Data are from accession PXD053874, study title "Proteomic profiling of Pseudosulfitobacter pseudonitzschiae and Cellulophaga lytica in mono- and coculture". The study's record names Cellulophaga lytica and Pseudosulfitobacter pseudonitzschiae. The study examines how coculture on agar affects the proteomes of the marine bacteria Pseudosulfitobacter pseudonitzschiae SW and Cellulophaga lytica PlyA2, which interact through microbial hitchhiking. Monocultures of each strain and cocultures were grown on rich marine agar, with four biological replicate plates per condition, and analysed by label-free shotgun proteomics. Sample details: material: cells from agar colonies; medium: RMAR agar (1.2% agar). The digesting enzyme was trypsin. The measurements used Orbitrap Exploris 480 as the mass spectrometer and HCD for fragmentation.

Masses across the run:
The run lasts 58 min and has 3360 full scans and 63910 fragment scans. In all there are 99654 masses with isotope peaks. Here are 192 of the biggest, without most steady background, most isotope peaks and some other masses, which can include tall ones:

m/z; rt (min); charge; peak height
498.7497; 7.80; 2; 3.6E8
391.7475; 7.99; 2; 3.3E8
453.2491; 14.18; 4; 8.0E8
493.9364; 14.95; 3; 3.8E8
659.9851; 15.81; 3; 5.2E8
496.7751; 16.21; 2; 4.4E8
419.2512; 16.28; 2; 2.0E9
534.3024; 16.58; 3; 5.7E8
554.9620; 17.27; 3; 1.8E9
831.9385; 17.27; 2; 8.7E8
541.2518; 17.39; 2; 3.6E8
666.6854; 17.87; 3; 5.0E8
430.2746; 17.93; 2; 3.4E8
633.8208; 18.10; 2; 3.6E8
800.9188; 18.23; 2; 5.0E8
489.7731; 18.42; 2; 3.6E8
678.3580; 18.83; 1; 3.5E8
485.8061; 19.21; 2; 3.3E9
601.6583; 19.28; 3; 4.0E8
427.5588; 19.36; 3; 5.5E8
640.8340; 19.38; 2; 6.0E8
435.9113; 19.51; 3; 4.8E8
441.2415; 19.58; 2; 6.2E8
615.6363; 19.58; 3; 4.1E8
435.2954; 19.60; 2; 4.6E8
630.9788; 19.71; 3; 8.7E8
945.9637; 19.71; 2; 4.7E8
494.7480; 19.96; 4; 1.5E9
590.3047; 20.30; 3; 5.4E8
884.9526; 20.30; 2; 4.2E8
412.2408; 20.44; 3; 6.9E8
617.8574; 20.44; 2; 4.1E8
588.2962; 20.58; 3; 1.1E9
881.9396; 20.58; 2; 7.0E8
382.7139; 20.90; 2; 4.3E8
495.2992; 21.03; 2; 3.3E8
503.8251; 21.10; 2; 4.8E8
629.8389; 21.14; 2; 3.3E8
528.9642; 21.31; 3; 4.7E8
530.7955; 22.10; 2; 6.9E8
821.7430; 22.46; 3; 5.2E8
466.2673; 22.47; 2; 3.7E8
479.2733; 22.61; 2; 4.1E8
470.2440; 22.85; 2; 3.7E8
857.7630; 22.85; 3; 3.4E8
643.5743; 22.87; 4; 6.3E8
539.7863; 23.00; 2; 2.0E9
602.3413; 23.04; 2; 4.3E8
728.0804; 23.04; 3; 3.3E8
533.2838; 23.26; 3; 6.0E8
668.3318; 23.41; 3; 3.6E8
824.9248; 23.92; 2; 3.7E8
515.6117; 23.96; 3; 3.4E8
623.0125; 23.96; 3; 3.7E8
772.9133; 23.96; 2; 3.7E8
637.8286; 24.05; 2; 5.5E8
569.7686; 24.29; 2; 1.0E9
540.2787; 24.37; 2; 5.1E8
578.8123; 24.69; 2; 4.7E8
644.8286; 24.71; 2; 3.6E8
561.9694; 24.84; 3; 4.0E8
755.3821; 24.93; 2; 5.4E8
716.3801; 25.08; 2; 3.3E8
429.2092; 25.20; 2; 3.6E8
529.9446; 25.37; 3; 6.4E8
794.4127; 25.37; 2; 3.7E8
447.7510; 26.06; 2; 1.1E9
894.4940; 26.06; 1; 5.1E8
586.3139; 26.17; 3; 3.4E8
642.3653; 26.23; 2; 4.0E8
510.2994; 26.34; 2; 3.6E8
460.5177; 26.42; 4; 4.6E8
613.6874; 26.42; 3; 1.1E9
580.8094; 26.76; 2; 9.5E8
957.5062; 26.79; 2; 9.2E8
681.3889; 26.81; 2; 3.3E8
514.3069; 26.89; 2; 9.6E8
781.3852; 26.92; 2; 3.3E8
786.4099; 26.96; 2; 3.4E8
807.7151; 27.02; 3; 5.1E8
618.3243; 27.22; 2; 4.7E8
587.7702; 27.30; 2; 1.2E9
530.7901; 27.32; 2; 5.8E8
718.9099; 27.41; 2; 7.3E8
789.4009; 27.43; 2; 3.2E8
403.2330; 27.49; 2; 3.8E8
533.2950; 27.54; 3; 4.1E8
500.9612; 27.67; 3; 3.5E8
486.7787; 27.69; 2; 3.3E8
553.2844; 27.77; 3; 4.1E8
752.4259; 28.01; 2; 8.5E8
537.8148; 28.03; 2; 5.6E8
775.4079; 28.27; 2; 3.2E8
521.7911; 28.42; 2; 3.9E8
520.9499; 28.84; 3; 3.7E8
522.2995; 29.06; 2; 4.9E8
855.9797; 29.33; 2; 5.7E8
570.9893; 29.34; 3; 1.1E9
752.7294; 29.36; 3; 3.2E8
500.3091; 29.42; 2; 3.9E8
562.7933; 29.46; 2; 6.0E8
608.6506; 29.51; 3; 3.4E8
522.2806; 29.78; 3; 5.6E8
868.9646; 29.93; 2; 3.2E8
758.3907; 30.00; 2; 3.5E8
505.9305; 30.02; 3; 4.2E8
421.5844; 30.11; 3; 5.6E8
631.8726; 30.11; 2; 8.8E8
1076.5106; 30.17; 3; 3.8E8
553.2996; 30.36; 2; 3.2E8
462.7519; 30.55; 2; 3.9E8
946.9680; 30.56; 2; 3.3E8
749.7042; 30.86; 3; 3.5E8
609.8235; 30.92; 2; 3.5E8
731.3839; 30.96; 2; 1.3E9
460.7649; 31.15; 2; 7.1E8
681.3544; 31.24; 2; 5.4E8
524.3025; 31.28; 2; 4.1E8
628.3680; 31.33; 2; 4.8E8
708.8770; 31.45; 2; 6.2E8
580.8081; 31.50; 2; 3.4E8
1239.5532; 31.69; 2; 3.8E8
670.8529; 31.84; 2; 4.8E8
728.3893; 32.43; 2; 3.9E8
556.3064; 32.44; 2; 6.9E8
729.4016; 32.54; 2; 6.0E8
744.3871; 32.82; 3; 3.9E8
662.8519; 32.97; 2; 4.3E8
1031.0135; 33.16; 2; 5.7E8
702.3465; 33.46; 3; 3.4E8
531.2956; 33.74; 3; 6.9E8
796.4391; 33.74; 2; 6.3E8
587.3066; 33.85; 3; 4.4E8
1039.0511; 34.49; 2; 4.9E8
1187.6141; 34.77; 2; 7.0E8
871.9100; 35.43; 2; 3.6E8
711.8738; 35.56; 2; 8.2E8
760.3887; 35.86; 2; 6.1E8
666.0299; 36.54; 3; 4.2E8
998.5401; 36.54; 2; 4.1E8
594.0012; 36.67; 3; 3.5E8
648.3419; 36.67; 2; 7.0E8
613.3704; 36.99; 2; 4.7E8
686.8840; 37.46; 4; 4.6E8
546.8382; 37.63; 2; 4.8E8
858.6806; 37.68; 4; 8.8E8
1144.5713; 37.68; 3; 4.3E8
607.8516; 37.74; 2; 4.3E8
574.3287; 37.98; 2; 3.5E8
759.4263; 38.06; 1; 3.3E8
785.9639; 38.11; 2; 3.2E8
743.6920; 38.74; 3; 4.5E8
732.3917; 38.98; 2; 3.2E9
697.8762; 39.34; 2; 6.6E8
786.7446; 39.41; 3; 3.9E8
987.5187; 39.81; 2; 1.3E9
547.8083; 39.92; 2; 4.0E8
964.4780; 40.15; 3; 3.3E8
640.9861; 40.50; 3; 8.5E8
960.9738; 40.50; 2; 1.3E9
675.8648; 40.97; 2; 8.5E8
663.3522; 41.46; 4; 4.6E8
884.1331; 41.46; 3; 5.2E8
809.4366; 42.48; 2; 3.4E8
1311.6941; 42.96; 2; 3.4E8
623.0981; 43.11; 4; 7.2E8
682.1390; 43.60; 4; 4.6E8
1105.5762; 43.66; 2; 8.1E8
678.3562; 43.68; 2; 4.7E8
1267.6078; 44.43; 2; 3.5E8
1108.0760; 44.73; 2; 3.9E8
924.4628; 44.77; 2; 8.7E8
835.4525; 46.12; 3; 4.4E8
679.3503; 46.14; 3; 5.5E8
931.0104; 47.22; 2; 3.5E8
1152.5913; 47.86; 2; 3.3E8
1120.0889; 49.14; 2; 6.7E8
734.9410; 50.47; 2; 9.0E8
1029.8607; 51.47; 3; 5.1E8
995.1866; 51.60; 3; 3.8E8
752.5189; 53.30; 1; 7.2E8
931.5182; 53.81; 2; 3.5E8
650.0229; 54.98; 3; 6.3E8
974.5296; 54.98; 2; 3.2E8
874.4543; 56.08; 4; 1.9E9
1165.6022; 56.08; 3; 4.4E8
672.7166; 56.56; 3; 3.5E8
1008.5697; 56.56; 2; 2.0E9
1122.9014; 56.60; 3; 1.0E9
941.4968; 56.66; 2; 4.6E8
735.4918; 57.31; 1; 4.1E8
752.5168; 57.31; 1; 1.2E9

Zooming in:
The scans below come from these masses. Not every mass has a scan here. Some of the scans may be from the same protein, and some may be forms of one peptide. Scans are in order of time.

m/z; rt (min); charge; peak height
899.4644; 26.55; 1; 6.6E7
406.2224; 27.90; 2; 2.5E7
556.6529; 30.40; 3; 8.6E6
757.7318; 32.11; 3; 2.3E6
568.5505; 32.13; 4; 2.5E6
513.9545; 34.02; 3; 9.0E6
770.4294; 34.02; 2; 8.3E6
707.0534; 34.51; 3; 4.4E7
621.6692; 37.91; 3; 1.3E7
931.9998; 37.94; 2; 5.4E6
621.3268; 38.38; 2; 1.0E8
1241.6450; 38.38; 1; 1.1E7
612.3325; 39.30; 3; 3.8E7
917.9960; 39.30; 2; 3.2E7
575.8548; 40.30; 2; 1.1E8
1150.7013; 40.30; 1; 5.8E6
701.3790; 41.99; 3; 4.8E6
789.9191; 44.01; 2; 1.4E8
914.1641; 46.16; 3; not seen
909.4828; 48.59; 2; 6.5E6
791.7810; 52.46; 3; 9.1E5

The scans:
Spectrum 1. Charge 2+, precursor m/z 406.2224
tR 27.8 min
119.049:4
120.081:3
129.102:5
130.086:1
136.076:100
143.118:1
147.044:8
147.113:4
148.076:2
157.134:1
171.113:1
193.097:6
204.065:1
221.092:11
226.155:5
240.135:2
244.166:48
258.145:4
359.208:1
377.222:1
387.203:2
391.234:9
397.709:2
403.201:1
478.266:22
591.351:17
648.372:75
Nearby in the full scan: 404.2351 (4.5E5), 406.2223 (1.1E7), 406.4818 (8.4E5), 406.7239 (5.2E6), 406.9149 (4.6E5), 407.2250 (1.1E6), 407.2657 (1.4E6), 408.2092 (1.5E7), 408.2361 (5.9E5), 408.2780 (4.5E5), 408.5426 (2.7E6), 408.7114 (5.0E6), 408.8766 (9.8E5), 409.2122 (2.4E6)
What each peak is: {"imm(F)": 120.081, "y1-H2O": 129.102, "y1-NH3": 130.086, "imm(Y)": 136.076, "internal GI-CO": 143.118, "y1": 147.113, "internal GI": 171.113, "a2": 193.097, "b2": 221.092, "y2-H2O": 226.155, "internal GIS-H2O": 240.135, "y2": 244.166, "internal GIS": 258.145, "y3": 391.234, "precursor-NH3++": 397.709, "b4-H2O": 403.201, "y4": 478.266, "y5": 591.351, "y6": 648.372}
Proposed sequence: YGISFPK - 0.99
Source protein: Threonine--tRNA ligase (thrS, F0RHF8)

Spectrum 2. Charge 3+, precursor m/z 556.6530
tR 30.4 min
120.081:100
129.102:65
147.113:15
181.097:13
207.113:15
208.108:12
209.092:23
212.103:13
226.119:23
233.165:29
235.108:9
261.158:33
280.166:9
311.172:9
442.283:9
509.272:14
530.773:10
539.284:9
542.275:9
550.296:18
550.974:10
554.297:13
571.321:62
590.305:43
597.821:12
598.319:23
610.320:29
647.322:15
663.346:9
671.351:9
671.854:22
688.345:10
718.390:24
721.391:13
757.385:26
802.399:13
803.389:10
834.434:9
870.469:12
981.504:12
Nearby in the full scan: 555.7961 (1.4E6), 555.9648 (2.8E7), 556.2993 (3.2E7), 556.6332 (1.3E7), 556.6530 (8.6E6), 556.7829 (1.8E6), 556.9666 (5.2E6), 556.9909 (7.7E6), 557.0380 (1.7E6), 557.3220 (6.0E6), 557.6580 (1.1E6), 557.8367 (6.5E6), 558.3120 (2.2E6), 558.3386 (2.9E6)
What each peak is: {"imm(F)": 120.081, "y1-H2O": 129.102, "y1": 147.113, "y4": 509.272, "precursor-NH3+++": 550.974, "y5": 610.320, "y6": 757.385, "y7": 870.469, "y8-H2O": 981.504}
Proposed sequence: KLGKELELFTFSQK - 0.90
Source protein: Threonine--tRNA ligase (thrS, F0RHF8)

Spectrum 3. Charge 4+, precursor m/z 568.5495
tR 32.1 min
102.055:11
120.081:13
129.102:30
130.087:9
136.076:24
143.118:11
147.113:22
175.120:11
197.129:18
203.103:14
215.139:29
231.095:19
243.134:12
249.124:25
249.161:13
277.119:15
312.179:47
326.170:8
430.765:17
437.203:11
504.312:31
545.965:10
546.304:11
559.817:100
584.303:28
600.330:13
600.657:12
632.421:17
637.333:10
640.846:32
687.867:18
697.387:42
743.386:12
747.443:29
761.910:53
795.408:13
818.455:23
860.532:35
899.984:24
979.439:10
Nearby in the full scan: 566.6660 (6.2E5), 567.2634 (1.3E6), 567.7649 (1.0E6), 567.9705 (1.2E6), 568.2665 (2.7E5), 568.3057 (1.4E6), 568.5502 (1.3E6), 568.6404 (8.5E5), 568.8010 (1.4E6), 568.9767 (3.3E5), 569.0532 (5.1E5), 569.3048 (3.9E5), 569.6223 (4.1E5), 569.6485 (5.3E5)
What each peak is: {"a1": 102.055, "imm(Y)": 136.076, "y1": 175.120, "a2": 215.139, "b2": 243.134, "y2": 312.179, "b3-H2O": 326.170, "y13+++": 545.965, "y13+++ isotope": 546.304, "y9++": 584.303, "y14+++": 600.330, "y10++": 640.846, "y11++": 697.387, "y12++": 761.910, "y13++": 818.455, "y14++": 899.984}
Proposed sequence: ELTEYLELLEQAKQRDHR - 0.99
Source protein: Threonine--tRNA ligase (thrS, F0RHF8)

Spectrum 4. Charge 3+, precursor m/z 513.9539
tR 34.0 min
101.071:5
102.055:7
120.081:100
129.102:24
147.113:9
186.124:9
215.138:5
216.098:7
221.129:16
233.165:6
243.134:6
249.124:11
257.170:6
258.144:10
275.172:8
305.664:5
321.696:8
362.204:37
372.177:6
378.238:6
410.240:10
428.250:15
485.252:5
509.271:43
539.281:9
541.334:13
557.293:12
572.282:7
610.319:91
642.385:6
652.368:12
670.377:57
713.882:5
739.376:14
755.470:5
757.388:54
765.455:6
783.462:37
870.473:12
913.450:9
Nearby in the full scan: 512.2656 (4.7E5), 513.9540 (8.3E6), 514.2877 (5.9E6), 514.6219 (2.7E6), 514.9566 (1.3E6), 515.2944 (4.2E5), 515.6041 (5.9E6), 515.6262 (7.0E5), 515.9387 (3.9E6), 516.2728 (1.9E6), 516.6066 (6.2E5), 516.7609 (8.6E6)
Relative to scan 2, this peptide measures about 128.10 Da lighter. The peaks in common include scan 2's y1, y4, y5, y6 and y7.
What each peak is: {"imm(Q)": 101.071, "imm(E)": 102.055, "imm(F)": 120.081, "y1-H2O": 129.102, "y1": 147.113, "internal GK": 186.124, "internal EL-CO": 215.138, "internal SQ": 216.098, "internal FT-CO": 221.129, "internal EL": 243.134, "internal FT": 249.124, "y2-NH3": 258.144, "y2": 275.172, "y5++": 305.664, "y3": 362.204, "internal ELE": 372.177, "b4-H2O": 410.240, "b4": 428.250, "y4": 509.271, "b5": 541.334, "y5": 610.319, "a6": 642.385, "b6-H2O": 652.368, "b6": 670.377, "y12++": 713.882, "y6-H2O": 739.376, "a7": 755.470, "y6": 757.388, "b7-H2O": 765.455, "b7": 783.462, "y7": 870.473}
Proposed sequence: LGKELELFTFSQK - 0.99
Source protein: Threonine--tRNA ligase (thrS, F0RHF8)

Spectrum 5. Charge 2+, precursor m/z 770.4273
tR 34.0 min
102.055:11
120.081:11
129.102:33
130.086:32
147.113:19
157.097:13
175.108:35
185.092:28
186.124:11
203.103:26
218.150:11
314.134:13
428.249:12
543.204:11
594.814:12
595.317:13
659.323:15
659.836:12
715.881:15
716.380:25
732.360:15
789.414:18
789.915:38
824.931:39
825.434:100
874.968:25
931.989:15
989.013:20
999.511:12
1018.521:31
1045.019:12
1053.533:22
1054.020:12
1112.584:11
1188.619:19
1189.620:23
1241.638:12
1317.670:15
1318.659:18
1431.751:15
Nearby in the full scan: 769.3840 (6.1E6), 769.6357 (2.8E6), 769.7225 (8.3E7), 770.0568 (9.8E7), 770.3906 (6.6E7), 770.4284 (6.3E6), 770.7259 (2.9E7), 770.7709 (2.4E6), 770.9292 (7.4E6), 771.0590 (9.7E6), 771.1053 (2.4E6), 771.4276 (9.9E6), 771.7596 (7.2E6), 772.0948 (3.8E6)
What each peak is: {"imm(E)": 102.055, "imm(F)": 120.081, "y1-H2O": 129.102, "y1-NH3": 130.086, "y1": 147.113, "b4": 428.249, "y8": 999.511, "y10": 1241.638}
Proposed sequence: LGKELELFTFSQK - 0.90
Source protein: Threonine--tRNA ligase (thrS, F0RHF8)

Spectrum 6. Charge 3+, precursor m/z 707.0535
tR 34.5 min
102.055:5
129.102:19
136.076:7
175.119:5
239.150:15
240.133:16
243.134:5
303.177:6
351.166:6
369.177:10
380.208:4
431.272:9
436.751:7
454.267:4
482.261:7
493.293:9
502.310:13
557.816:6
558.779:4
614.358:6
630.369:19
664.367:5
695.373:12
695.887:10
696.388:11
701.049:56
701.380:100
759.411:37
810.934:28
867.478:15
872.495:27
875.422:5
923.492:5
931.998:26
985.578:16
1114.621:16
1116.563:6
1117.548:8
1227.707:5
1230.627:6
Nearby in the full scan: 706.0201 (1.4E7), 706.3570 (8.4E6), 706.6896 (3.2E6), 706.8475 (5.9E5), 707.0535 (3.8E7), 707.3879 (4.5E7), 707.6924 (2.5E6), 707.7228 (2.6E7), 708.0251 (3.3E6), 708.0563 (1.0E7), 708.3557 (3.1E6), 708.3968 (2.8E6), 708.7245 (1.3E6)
What each peak is: {"imm(E)": 102.055, "imm(Y)": 136.076, "y1": 175.119, "b2-H2O": 239.150, "b2-NH3": 240.133, "internal EL": 243.134, "y2": 303.177, "b3-NH3": 369.177, "y6++": 380.208, "y3": 431.272, "y7++": 436.751, "b4-NH3": 482.261, "y8++": 493.293, "y4": 502.310, "y9++": 557.816, "b9-H2O++": 558.779, "y10++": 614.358, "y5": 630.369, "y16+++": 664.367, "y11++": 695.887, "y11++ isotope": 696.388, "precursor-H2O+++": 701.049, "precursor-NH3+++": 701.380, "y6": 759.411, "y13++": 810.934, "y14++": 867.478, "y7": 872.495, "b7-NH3": 875.422, "y15-NH3++": 923.492, "y15++": 931.998, "y8": 985.578, "y9": 1114.621, "b9-H2O": 1116.563, "b9-NH3": 1117.548, "y10": 1227.707, "b10-NH3": 1230.627}
Proposed sequence: QKELTEYLELLEQAKQR - 0.99
Source protein: Threonine--tRNA ligase (thrS, F0RHF8)

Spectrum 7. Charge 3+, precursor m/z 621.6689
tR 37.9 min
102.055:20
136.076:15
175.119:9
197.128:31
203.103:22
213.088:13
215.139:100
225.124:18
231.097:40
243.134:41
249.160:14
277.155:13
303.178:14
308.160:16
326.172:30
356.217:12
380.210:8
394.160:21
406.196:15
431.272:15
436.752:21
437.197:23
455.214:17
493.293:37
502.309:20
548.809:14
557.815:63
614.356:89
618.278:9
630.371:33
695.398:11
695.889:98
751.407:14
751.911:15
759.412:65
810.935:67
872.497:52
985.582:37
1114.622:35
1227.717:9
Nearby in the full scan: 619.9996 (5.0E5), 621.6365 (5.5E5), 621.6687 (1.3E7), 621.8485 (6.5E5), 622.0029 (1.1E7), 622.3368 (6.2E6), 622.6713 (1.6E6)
Against scan 6, the neutral mass is about 256.15 Da lighter. Shared peaks include scan 6's y8, y8++, y9, y9++, y10, y10++, y11++ and y13++.
What each peak is: {"a1": 102.055, "imm(Y)": 136.076, "y1": 175.119, "internal TE-CO": 203.103, "internal TE-H2O": 213.088, "a2": 215.139, "b2-H2O": 225.124, "internal TE": 231.097, "b2": 243.134, "internal YL-CO": 249.160, "internal YL": 277.155, "y2": 303.178, "b3-H2O": 326.172, "internal LEL": 356.217, "y6++": 380.210, "internal TEY": 394.160, "internal EYL": 406.196, "y3": 431.272, "y7++": 436.752, "b4-H2O": 455.214, "y8++": 493.293, "y4": 502.309, "y9-H2O++": 548.809, "y9++": 557.815, "y10++": 614.356, "b5-H2O": 618.278, "y5": 630.371, "y11++": 695.889, "y12-H2O++": 751.407, "y12-H2O++ isotope": 751.911, "y6": 759.412, "y13++": 810.935, "y7": 872.497, "y8": 985.582, "y9": 1114.622, "y10": 1227.717}
Proposed sequence: ELTEYLELLEQAKQR - 0.99
Source protein: Threonine--tRNA ligase (thrS, F0RHF8)

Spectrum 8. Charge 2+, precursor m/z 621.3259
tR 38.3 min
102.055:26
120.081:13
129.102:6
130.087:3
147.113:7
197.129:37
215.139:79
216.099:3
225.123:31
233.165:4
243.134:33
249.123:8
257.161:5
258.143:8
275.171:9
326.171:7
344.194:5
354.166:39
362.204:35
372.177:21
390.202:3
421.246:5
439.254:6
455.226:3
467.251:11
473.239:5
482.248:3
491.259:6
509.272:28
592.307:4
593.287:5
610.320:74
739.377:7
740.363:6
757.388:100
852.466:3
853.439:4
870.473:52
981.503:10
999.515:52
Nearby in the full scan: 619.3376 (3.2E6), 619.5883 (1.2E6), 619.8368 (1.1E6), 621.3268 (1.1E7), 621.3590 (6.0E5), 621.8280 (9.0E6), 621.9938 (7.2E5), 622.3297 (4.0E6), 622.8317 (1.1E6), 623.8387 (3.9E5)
Against scan 4, the neutral mass is about 298.20 Da lighter. The peaks in common include scan 4's y1, y2, y3, y4, y5, y6 and y7. Shifted by that mass: scan 4's b5 to 243.134 (b2 here), b6 to 372.177 (b3 here).
What each peak is: {"a1": 102.055, "imm(F)": 120.081, "y1-H2O": 129.102, "y1-NH3": 130.087, "y1": 147.113, "a2": 215.139, "internal SQ": 216.099, "b2-H2O": 225.123, "b2": 243.134, "internal FT": 249.123, "y2-H2O": 257.161, "y2-NH3": 258.143, "y2": 275.171, "y3-H2O": 344.194, "b3-H2O": 354.166, "y3": 362.204, "b3": 372.177, "internal ELF": 390.202, "b4-H2O": 467.251, "y4-H2O": 491.259, "y4": 509.272, "y5-H2O": 592.307, "y5-NH3": 593.287, "y5": 610.320, "y6-H2O": 739.377, "y6-NH3": 740.363, "y6": 757.388, "y7-H2O": 852.466, "y7-NH3": 853.439, "y7": 870.473, "y8-H2O": 981.503, "y8": 999.515}
Proposed sequence: ELELFTFSQK - 0.99
Source protein: Threonine--tRNA ligase (thrS, F0RHF8)

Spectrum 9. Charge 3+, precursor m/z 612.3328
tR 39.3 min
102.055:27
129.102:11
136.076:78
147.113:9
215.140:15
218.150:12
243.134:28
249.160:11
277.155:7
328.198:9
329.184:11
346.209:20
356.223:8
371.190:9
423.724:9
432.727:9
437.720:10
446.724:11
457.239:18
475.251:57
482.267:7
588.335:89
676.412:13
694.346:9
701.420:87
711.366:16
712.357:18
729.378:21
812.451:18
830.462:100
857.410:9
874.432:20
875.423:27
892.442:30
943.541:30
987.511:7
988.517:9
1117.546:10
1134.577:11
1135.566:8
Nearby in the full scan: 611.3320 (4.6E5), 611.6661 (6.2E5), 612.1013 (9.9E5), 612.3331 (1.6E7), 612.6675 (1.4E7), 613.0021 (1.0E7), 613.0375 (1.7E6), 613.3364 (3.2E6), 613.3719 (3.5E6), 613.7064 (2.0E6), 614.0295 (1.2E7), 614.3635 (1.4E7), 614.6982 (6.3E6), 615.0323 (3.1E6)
Against scan 6, the neutral mass is about 284.16 Da lighter. Moved by the same mass: scan 6's y3 to 147.113 (y1 here), y4 to 218.150 (y2 here), y5 to 346.209 (y3 here), y6 to 475.251 (y4 here), y7 to 588.335 (y5 here).
What each peak is: {"imm(E)": 102.055, "y1-H2O": 129.102, "imm(Y)": 136.076, "y1": 147.113, "internal LT": 215.140, "y2": 218.150, "internal EL": 243.134, "internal YL-CO": 249.160, "internal YL": 277.155, "y3-H2O": 328.198, "y3-NH3": 329.184, "y3": 346.209, "internal LEQ": 371.190, "b7-H2O++": 437.720, "b7++": 446.724, "y4-H2O": 457.239, "y4": 475.251, "y5": 588.335, "y6": 701.420, "b6-H2O": 711.366, "b6-NH3": 712.357, "b6": 729.378, "y7-H2O": 812.451, "y7": 830.462, "b7-H2O": 874.432, "b7-NH3": 875.423, "b7": 892.442, "y8": 943.541, "b8-H2O": 987.511, "b8-H2O isotope": 988.517, "b9-NH3": 1117.546, "b9": 1134.577}
Proposed sequence: QKELTEYLELLEQAK - 0.99
Source protein: Threonine--tRNA ligase (thrS, F0RHF8)

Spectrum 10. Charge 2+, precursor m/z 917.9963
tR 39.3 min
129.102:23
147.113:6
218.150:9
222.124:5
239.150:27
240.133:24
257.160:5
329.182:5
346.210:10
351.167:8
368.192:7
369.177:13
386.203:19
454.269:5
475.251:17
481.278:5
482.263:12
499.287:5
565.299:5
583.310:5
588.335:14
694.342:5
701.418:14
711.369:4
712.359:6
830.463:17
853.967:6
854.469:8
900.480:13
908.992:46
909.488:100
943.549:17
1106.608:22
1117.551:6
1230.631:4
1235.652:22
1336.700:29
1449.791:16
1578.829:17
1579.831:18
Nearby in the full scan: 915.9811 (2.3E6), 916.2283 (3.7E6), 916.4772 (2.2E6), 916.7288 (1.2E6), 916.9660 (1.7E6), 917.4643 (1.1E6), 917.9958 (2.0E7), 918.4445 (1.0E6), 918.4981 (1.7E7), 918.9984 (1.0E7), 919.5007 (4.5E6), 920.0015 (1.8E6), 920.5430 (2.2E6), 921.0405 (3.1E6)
Same neutral mass as scan 9, in a different charge state and at about the same time. Shared peaks include that scan's y1, y2, y3, y4, y5, y6, y7 and y8.
What each peak is: {"y1-H2O": 129.102, "y1": 147.113, "y2": 218.150, "b2-H2O": 239.150, "b2-NH3": 240.133, "b2": 257.160, "y3-NH3": 329.182, "y3": 346.210, "b3-H2O": 368.192, "b3-NH3": 369.177, "b3": 386.203, "y4": 475.251, "b4-H2O": 481.278, "b4-NH3": 482.263, "b4": 499.287, "b5-NH3": 583.310, "y5": 588.335, "y6": 701.418, "b6-H2O": 711.369, "y7": 830.463, "y14++": 853.967, "y14++ isotope": 854.469, "precursor-H2O++": 908.992, "precursor-NH3++": 909.488, "y8": 943.549, "y9": 1106.608, "b9-NH3": 1117.551, "b10-NH3": 1230.631, "y10": 1235.652, "y11": 1336.700, "y12": 1449.791, "y13": 1578.829, "y13 isotope": 1579.831}
Proposed sequence: QKELTEYLELLEQAK - 0.99
Source protein: Threonine--tRNA ligase (thrS, F0RHF8)

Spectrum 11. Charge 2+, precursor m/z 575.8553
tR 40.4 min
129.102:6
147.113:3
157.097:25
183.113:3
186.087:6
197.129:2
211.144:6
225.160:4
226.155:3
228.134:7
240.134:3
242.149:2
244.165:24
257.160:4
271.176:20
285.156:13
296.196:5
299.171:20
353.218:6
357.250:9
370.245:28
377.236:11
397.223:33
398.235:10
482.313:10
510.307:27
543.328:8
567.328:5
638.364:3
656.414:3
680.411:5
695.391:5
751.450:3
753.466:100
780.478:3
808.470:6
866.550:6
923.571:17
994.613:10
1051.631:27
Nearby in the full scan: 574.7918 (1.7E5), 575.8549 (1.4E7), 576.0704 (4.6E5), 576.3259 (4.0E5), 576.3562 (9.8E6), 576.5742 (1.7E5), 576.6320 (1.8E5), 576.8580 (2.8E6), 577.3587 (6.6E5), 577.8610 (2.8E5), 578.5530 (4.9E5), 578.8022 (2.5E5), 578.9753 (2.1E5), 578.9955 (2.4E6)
What each peak is: {"a2": 129.102, "y1": 147.113, "b2": 157.097, "internal GAG": 186.087, "internal LP": 211.144, "y2-H2O": 226.155, "b3": 228.134, "internal AGL": 242.149, "y2": 244.165, "a4": 257.160, "b4": 285.156, "internal GAGL": 299.171, "y3": 357.250, "y6++": 377.236, "internal PLW": 397.223, "internal LPLW": 510.307, "y4": 543.328, "y5": 656.414, "y6": 753.466, "y7": 866.550, "y8": 923.571, "y9": 994.613, "y10": 1051.631}
Proposed sequence: VGAGLPLWLPK - 0.99
Source protein: Threonine--tRNA ligase (thrS, F0RHF8)

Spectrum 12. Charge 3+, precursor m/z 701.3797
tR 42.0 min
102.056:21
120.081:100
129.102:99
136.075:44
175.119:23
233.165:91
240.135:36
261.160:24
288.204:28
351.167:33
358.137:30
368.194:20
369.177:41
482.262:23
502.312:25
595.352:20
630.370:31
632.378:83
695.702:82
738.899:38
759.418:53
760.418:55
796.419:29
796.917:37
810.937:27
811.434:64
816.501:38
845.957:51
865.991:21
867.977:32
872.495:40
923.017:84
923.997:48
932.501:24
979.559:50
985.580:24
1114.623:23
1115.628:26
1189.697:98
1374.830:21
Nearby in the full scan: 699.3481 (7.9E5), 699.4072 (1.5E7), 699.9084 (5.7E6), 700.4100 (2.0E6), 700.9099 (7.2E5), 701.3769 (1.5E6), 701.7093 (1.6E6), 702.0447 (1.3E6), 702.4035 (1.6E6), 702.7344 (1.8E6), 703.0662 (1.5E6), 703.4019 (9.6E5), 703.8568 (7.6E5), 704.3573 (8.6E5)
Relative to scan 6, the neutral mass is about 17.02 Da lighter. Shared peaks include scan 6's y1, y4, y5, y6, y7, y8, y9 and y13++.
What each peak is: {"imm(E)": 102.056, "imm(Y)": 136.075, "y1": 175.119, "b2": 240.135, "b3-H2O": 351.167, "b3": 369.177, "b4": 482.262, "y4": 502.312, "y5": 630.370, "precursor-NH3+++": 695.702, "y6": 759.418, "y12++": 760.418, "y13++": 810.937, "y7": 872.495, "y8": 985.580, "y9": 1114.623, "y9 isotope": 1115.628}
Proposed sequence: [Gln->pyro-Glu]-QKELTEYLELLEQAKQR - 0.99
Source protein: Threonine--tRNA ligase (thrS, F0RHF8)

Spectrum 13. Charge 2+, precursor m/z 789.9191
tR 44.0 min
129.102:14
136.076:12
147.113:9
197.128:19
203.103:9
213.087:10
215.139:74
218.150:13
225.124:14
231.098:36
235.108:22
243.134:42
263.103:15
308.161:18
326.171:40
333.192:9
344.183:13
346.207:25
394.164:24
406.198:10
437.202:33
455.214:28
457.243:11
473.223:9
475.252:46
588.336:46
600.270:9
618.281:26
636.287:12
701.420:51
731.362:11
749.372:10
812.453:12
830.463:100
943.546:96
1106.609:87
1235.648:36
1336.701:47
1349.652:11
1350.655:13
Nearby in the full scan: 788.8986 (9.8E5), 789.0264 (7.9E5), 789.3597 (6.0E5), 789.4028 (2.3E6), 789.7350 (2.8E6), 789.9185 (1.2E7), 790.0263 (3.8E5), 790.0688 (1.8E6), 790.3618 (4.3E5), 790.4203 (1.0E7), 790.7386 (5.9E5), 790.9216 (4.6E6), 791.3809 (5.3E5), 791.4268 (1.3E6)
Compared with scan 9, the neutral mass is about 256.15 Da lighter. Shared peaks include that scan's y1, y2, y3, y4, y5, y6, y7 and y8. Shifted by that mass: scan 9's b6 to 473.223 (b4 here), b7 to 636.287 (b5 here).
What each peak is: {"y1-H2O": 129.102, "imm(Y)": 136.076, "y1": 147.113, "internal TE-CO": 203.103, "internal TE-H2O": 213.087, "a2": 215.139, "y2": 218.150, "b2-H2O": 225.124, "internal TE": 231.098, "b2": 243.134, "b3-H2O": 326.171, "b3": 344.183, "y3": 346.207, "internal TEY": 394.164, "internal EYL": 406.198, "b4-H2O": 455.214, "y4-H2O": 457.243, "b4": 473.223, "y4": 475.252, "y5": 588.336, "b5-H2O": 618.281, "b5": 636.287, "y6": 701.420, "b6-H2O": 731.362, "b6": 749.372, "y7-H2O": 812.453, "y7": 830.463, "y8": 943.546, "y9": 1106.609, "y10": 1235.648, "y11": 1336.701}
Proposed sequence: ELTEYLELLEQAK - 0.99
Source protein: Threonine--tRNA ligase (thrS, F0RHF8)

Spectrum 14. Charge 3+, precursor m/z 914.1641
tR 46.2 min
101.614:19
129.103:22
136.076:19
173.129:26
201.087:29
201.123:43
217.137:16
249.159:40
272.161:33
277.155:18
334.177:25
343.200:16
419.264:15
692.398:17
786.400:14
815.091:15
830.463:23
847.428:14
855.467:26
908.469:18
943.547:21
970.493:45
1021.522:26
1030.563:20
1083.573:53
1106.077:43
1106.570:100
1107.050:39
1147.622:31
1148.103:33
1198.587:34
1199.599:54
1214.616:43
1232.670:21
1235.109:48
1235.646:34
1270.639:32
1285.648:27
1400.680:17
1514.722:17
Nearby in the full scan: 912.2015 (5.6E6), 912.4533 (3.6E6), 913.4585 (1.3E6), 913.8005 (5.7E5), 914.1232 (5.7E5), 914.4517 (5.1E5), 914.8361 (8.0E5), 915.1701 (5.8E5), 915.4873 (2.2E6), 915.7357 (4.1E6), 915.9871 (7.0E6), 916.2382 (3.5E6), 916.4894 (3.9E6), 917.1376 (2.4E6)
Compared with scan 10, the neutral mass is about 905.49 Da heavier. The peaks in common include scan 10's y7, y8 and y10.
What each peak is: {"y1-H2O": 129.103, "imm(Y)": 136.076, "y2-NH3": 201.123, "a2": 249.159, "b2": 277.155, "b3": 334.177, "y7": 830.463, "y8": 943.547, "y17++": 1030.563, "y19++": 1147.622, "y21++": 1232.670, "y10": 1235.646}
Proposed sequence: IYGISFPKQKELTEYLELLEQAK - 0.90
Source protein: Threonine--tRNA ligase (thrS, F0RHF8)
Likely also present: AELNDAMLDYGFDIIK (2+), giving b2 201.087, y6 692.398, y7 855.467, y8 970.493, y9 1083.573, y10 1214.616, y11 1285.648, y12 1400.680, y13 1514.722

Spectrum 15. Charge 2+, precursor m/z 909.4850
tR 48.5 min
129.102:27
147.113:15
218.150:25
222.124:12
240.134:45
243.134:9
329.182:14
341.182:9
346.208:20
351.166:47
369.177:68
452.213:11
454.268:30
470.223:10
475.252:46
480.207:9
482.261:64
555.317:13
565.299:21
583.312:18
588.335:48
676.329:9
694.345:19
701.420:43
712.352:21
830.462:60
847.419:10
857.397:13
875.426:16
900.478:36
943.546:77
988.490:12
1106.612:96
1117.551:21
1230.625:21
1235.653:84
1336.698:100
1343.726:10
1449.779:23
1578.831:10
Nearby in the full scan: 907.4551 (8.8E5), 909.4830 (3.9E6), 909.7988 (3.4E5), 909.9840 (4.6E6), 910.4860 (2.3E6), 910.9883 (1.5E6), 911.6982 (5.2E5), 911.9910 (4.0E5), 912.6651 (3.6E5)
Relative to scan 9, this peptide measures about 17.02 Da lighter. Recurring here: scan 9's y1, y2, y3, y4, y5, y6, y7 and y8. Shifted by that mass: that scan's b6 to 712.352, b9 to 1117.551.
What each peak is: {"y1-H2O": 129.102, "y1": 147.113, "y2": 218.150, "b2-H2O": 222.124, "b2": 240.134, "internal EL": 243.134, "y3-NH3": 329.182, "a3": 341.182, "y3": 346.208, "b3-H2O": 351.166, "b3": 369.177, "a4": 454.268, "y4": 475.252, "b4": 482.261, "a5": 555.317, "b5-H2O": 565.299, "b5": 583.312, "y5": 588.335, "b6-H2O": 694.345, "y6": 701.420, "b6": 712.352, "y7": 830.462, "b7-H2O": 857.397, "precursor-H2O++": 900.478, "y8": 943.546, "b8": 988.490, "y9": 1106.612, "b9": 1117.551, "b10": 1230.625, "y10": 1235.653, "y11": 1336.698, "y12": 1449.779, "y13": 1578.831}
Proposed sequence: [Gln->pyro-Glu]-QKELTEYLELLEQAK - 0.99
Source protein: Threonine--tRNA ligase (thrS, F0RHF8)

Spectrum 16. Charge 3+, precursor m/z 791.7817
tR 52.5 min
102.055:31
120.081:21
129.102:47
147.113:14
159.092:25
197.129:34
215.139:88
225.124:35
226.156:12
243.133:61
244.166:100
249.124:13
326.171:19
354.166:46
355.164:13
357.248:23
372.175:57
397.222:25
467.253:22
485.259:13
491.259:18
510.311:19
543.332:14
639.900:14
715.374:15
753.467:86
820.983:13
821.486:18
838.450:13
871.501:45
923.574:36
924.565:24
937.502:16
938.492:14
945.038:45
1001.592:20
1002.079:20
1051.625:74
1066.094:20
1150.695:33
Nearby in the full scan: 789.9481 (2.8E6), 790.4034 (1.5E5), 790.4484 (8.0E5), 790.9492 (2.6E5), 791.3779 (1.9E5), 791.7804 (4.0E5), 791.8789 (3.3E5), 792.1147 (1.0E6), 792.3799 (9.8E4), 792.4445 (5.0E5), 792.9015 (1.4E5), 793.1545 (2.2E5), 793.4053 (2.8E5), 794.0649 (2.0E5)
Relative to scan 8, the neutral mass is about 1131.69 Da heavier. The peaks in common include scan 8's b2, b3 and y1.
What each peak is: {"a1": 102.055, "imm(F)": 120.081, "y1-H2O": 129.102, "y1": 147.113, "imm(W)": 159.092, "a2": 215.139, "b2-H2O": 225.124, "y2-H2O": 226.156, "b2": 243.133, "y2": 244.166, "internal FT": 249.124, "b3-H2O": 354.166, "y3": 357.248, "b3": 372.175, "internal PLW": 397.222, "b4-H2O": 467.253, "b4": 485.259, "internal FSQK": 491.259, "internal LPLW": 510.311, "y4": 543.332, "y12++": 639.900, "b6-H2O": 715.374, "y6": 753.467, "y15++": 820.983, "y15++ isotope": 821.486, "y16++": 871.501, "y8": 923.574, "y17++": 945.038, "y18++": 1001.592, "y10": 1051.625, "y19++": 1066.094, "y11": 1150.695}
Proposed sequence: ELELFTFSQKVGAGLPLWLPK - 0.99
Source protein: Threonine--tRNA ligase (thrS, F0RHF8)

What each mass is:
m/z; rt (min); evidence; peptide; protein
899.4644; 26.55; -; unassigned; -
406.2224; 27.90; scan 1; YGISFPK; thrS
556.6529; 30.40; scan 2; KLGKELELFTFSQK; thrS
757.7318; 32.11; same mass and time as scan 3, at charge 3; ELTEYLELLEQAKQRDHR; thrS
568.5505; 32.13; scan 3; ELTEYLELLEQAKQRDHR; thrS
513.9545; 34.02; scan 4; LGKELELFTFSQK; thrS
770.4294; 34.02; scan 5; LGKELELFTFSQK; thrS
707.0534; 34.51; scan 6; QKELTEYLELLEQAKQR; thrS
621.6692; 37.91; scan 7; ELTEYLELLEQAKQR; thrS
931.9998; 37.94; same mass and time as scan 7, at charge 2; ELTEYLELLEQAKQR; thrS
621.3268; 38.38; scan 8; ELELFTFSQK; thrS
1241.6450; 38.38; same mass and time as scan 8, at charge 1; ELELFTFSQK; thrS
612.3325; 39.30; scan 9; QKELTEYLELLEQAK; thrS
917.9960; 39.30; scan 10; QKELTEYLELLEQAK; thrS
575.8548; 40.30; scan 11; VGAGLPLWLPK; thrS
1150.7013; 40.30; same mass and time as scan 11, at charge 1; VGAGLPLWLPK; thrS
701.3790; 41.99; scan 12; [Gln->pyro-Glu]-QKELTEYLELLEQAKQR; thrS
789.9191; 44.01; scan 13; ELTEYLELLEQAK; thrS
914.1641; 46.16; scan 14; IYGISFPKQKELTEYLELLEQAK; thrS
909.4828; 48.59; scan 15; [Gln->pyro-Glu]-QKELTEYLELLEQAK; thrS
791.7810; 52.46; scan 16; ELELFTFSQKVGAGLPLWLPK; thrS

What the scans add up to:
- Scans 1, 2, 3, 4, 5, 6, 7, 8, 9, 10, 11, 12, 13, 14, 15 and 16: 12 peptides of Threonine--tRNA ligase (thrS, F0RHF8). These scans cover residues 218-270 of its 647 residues.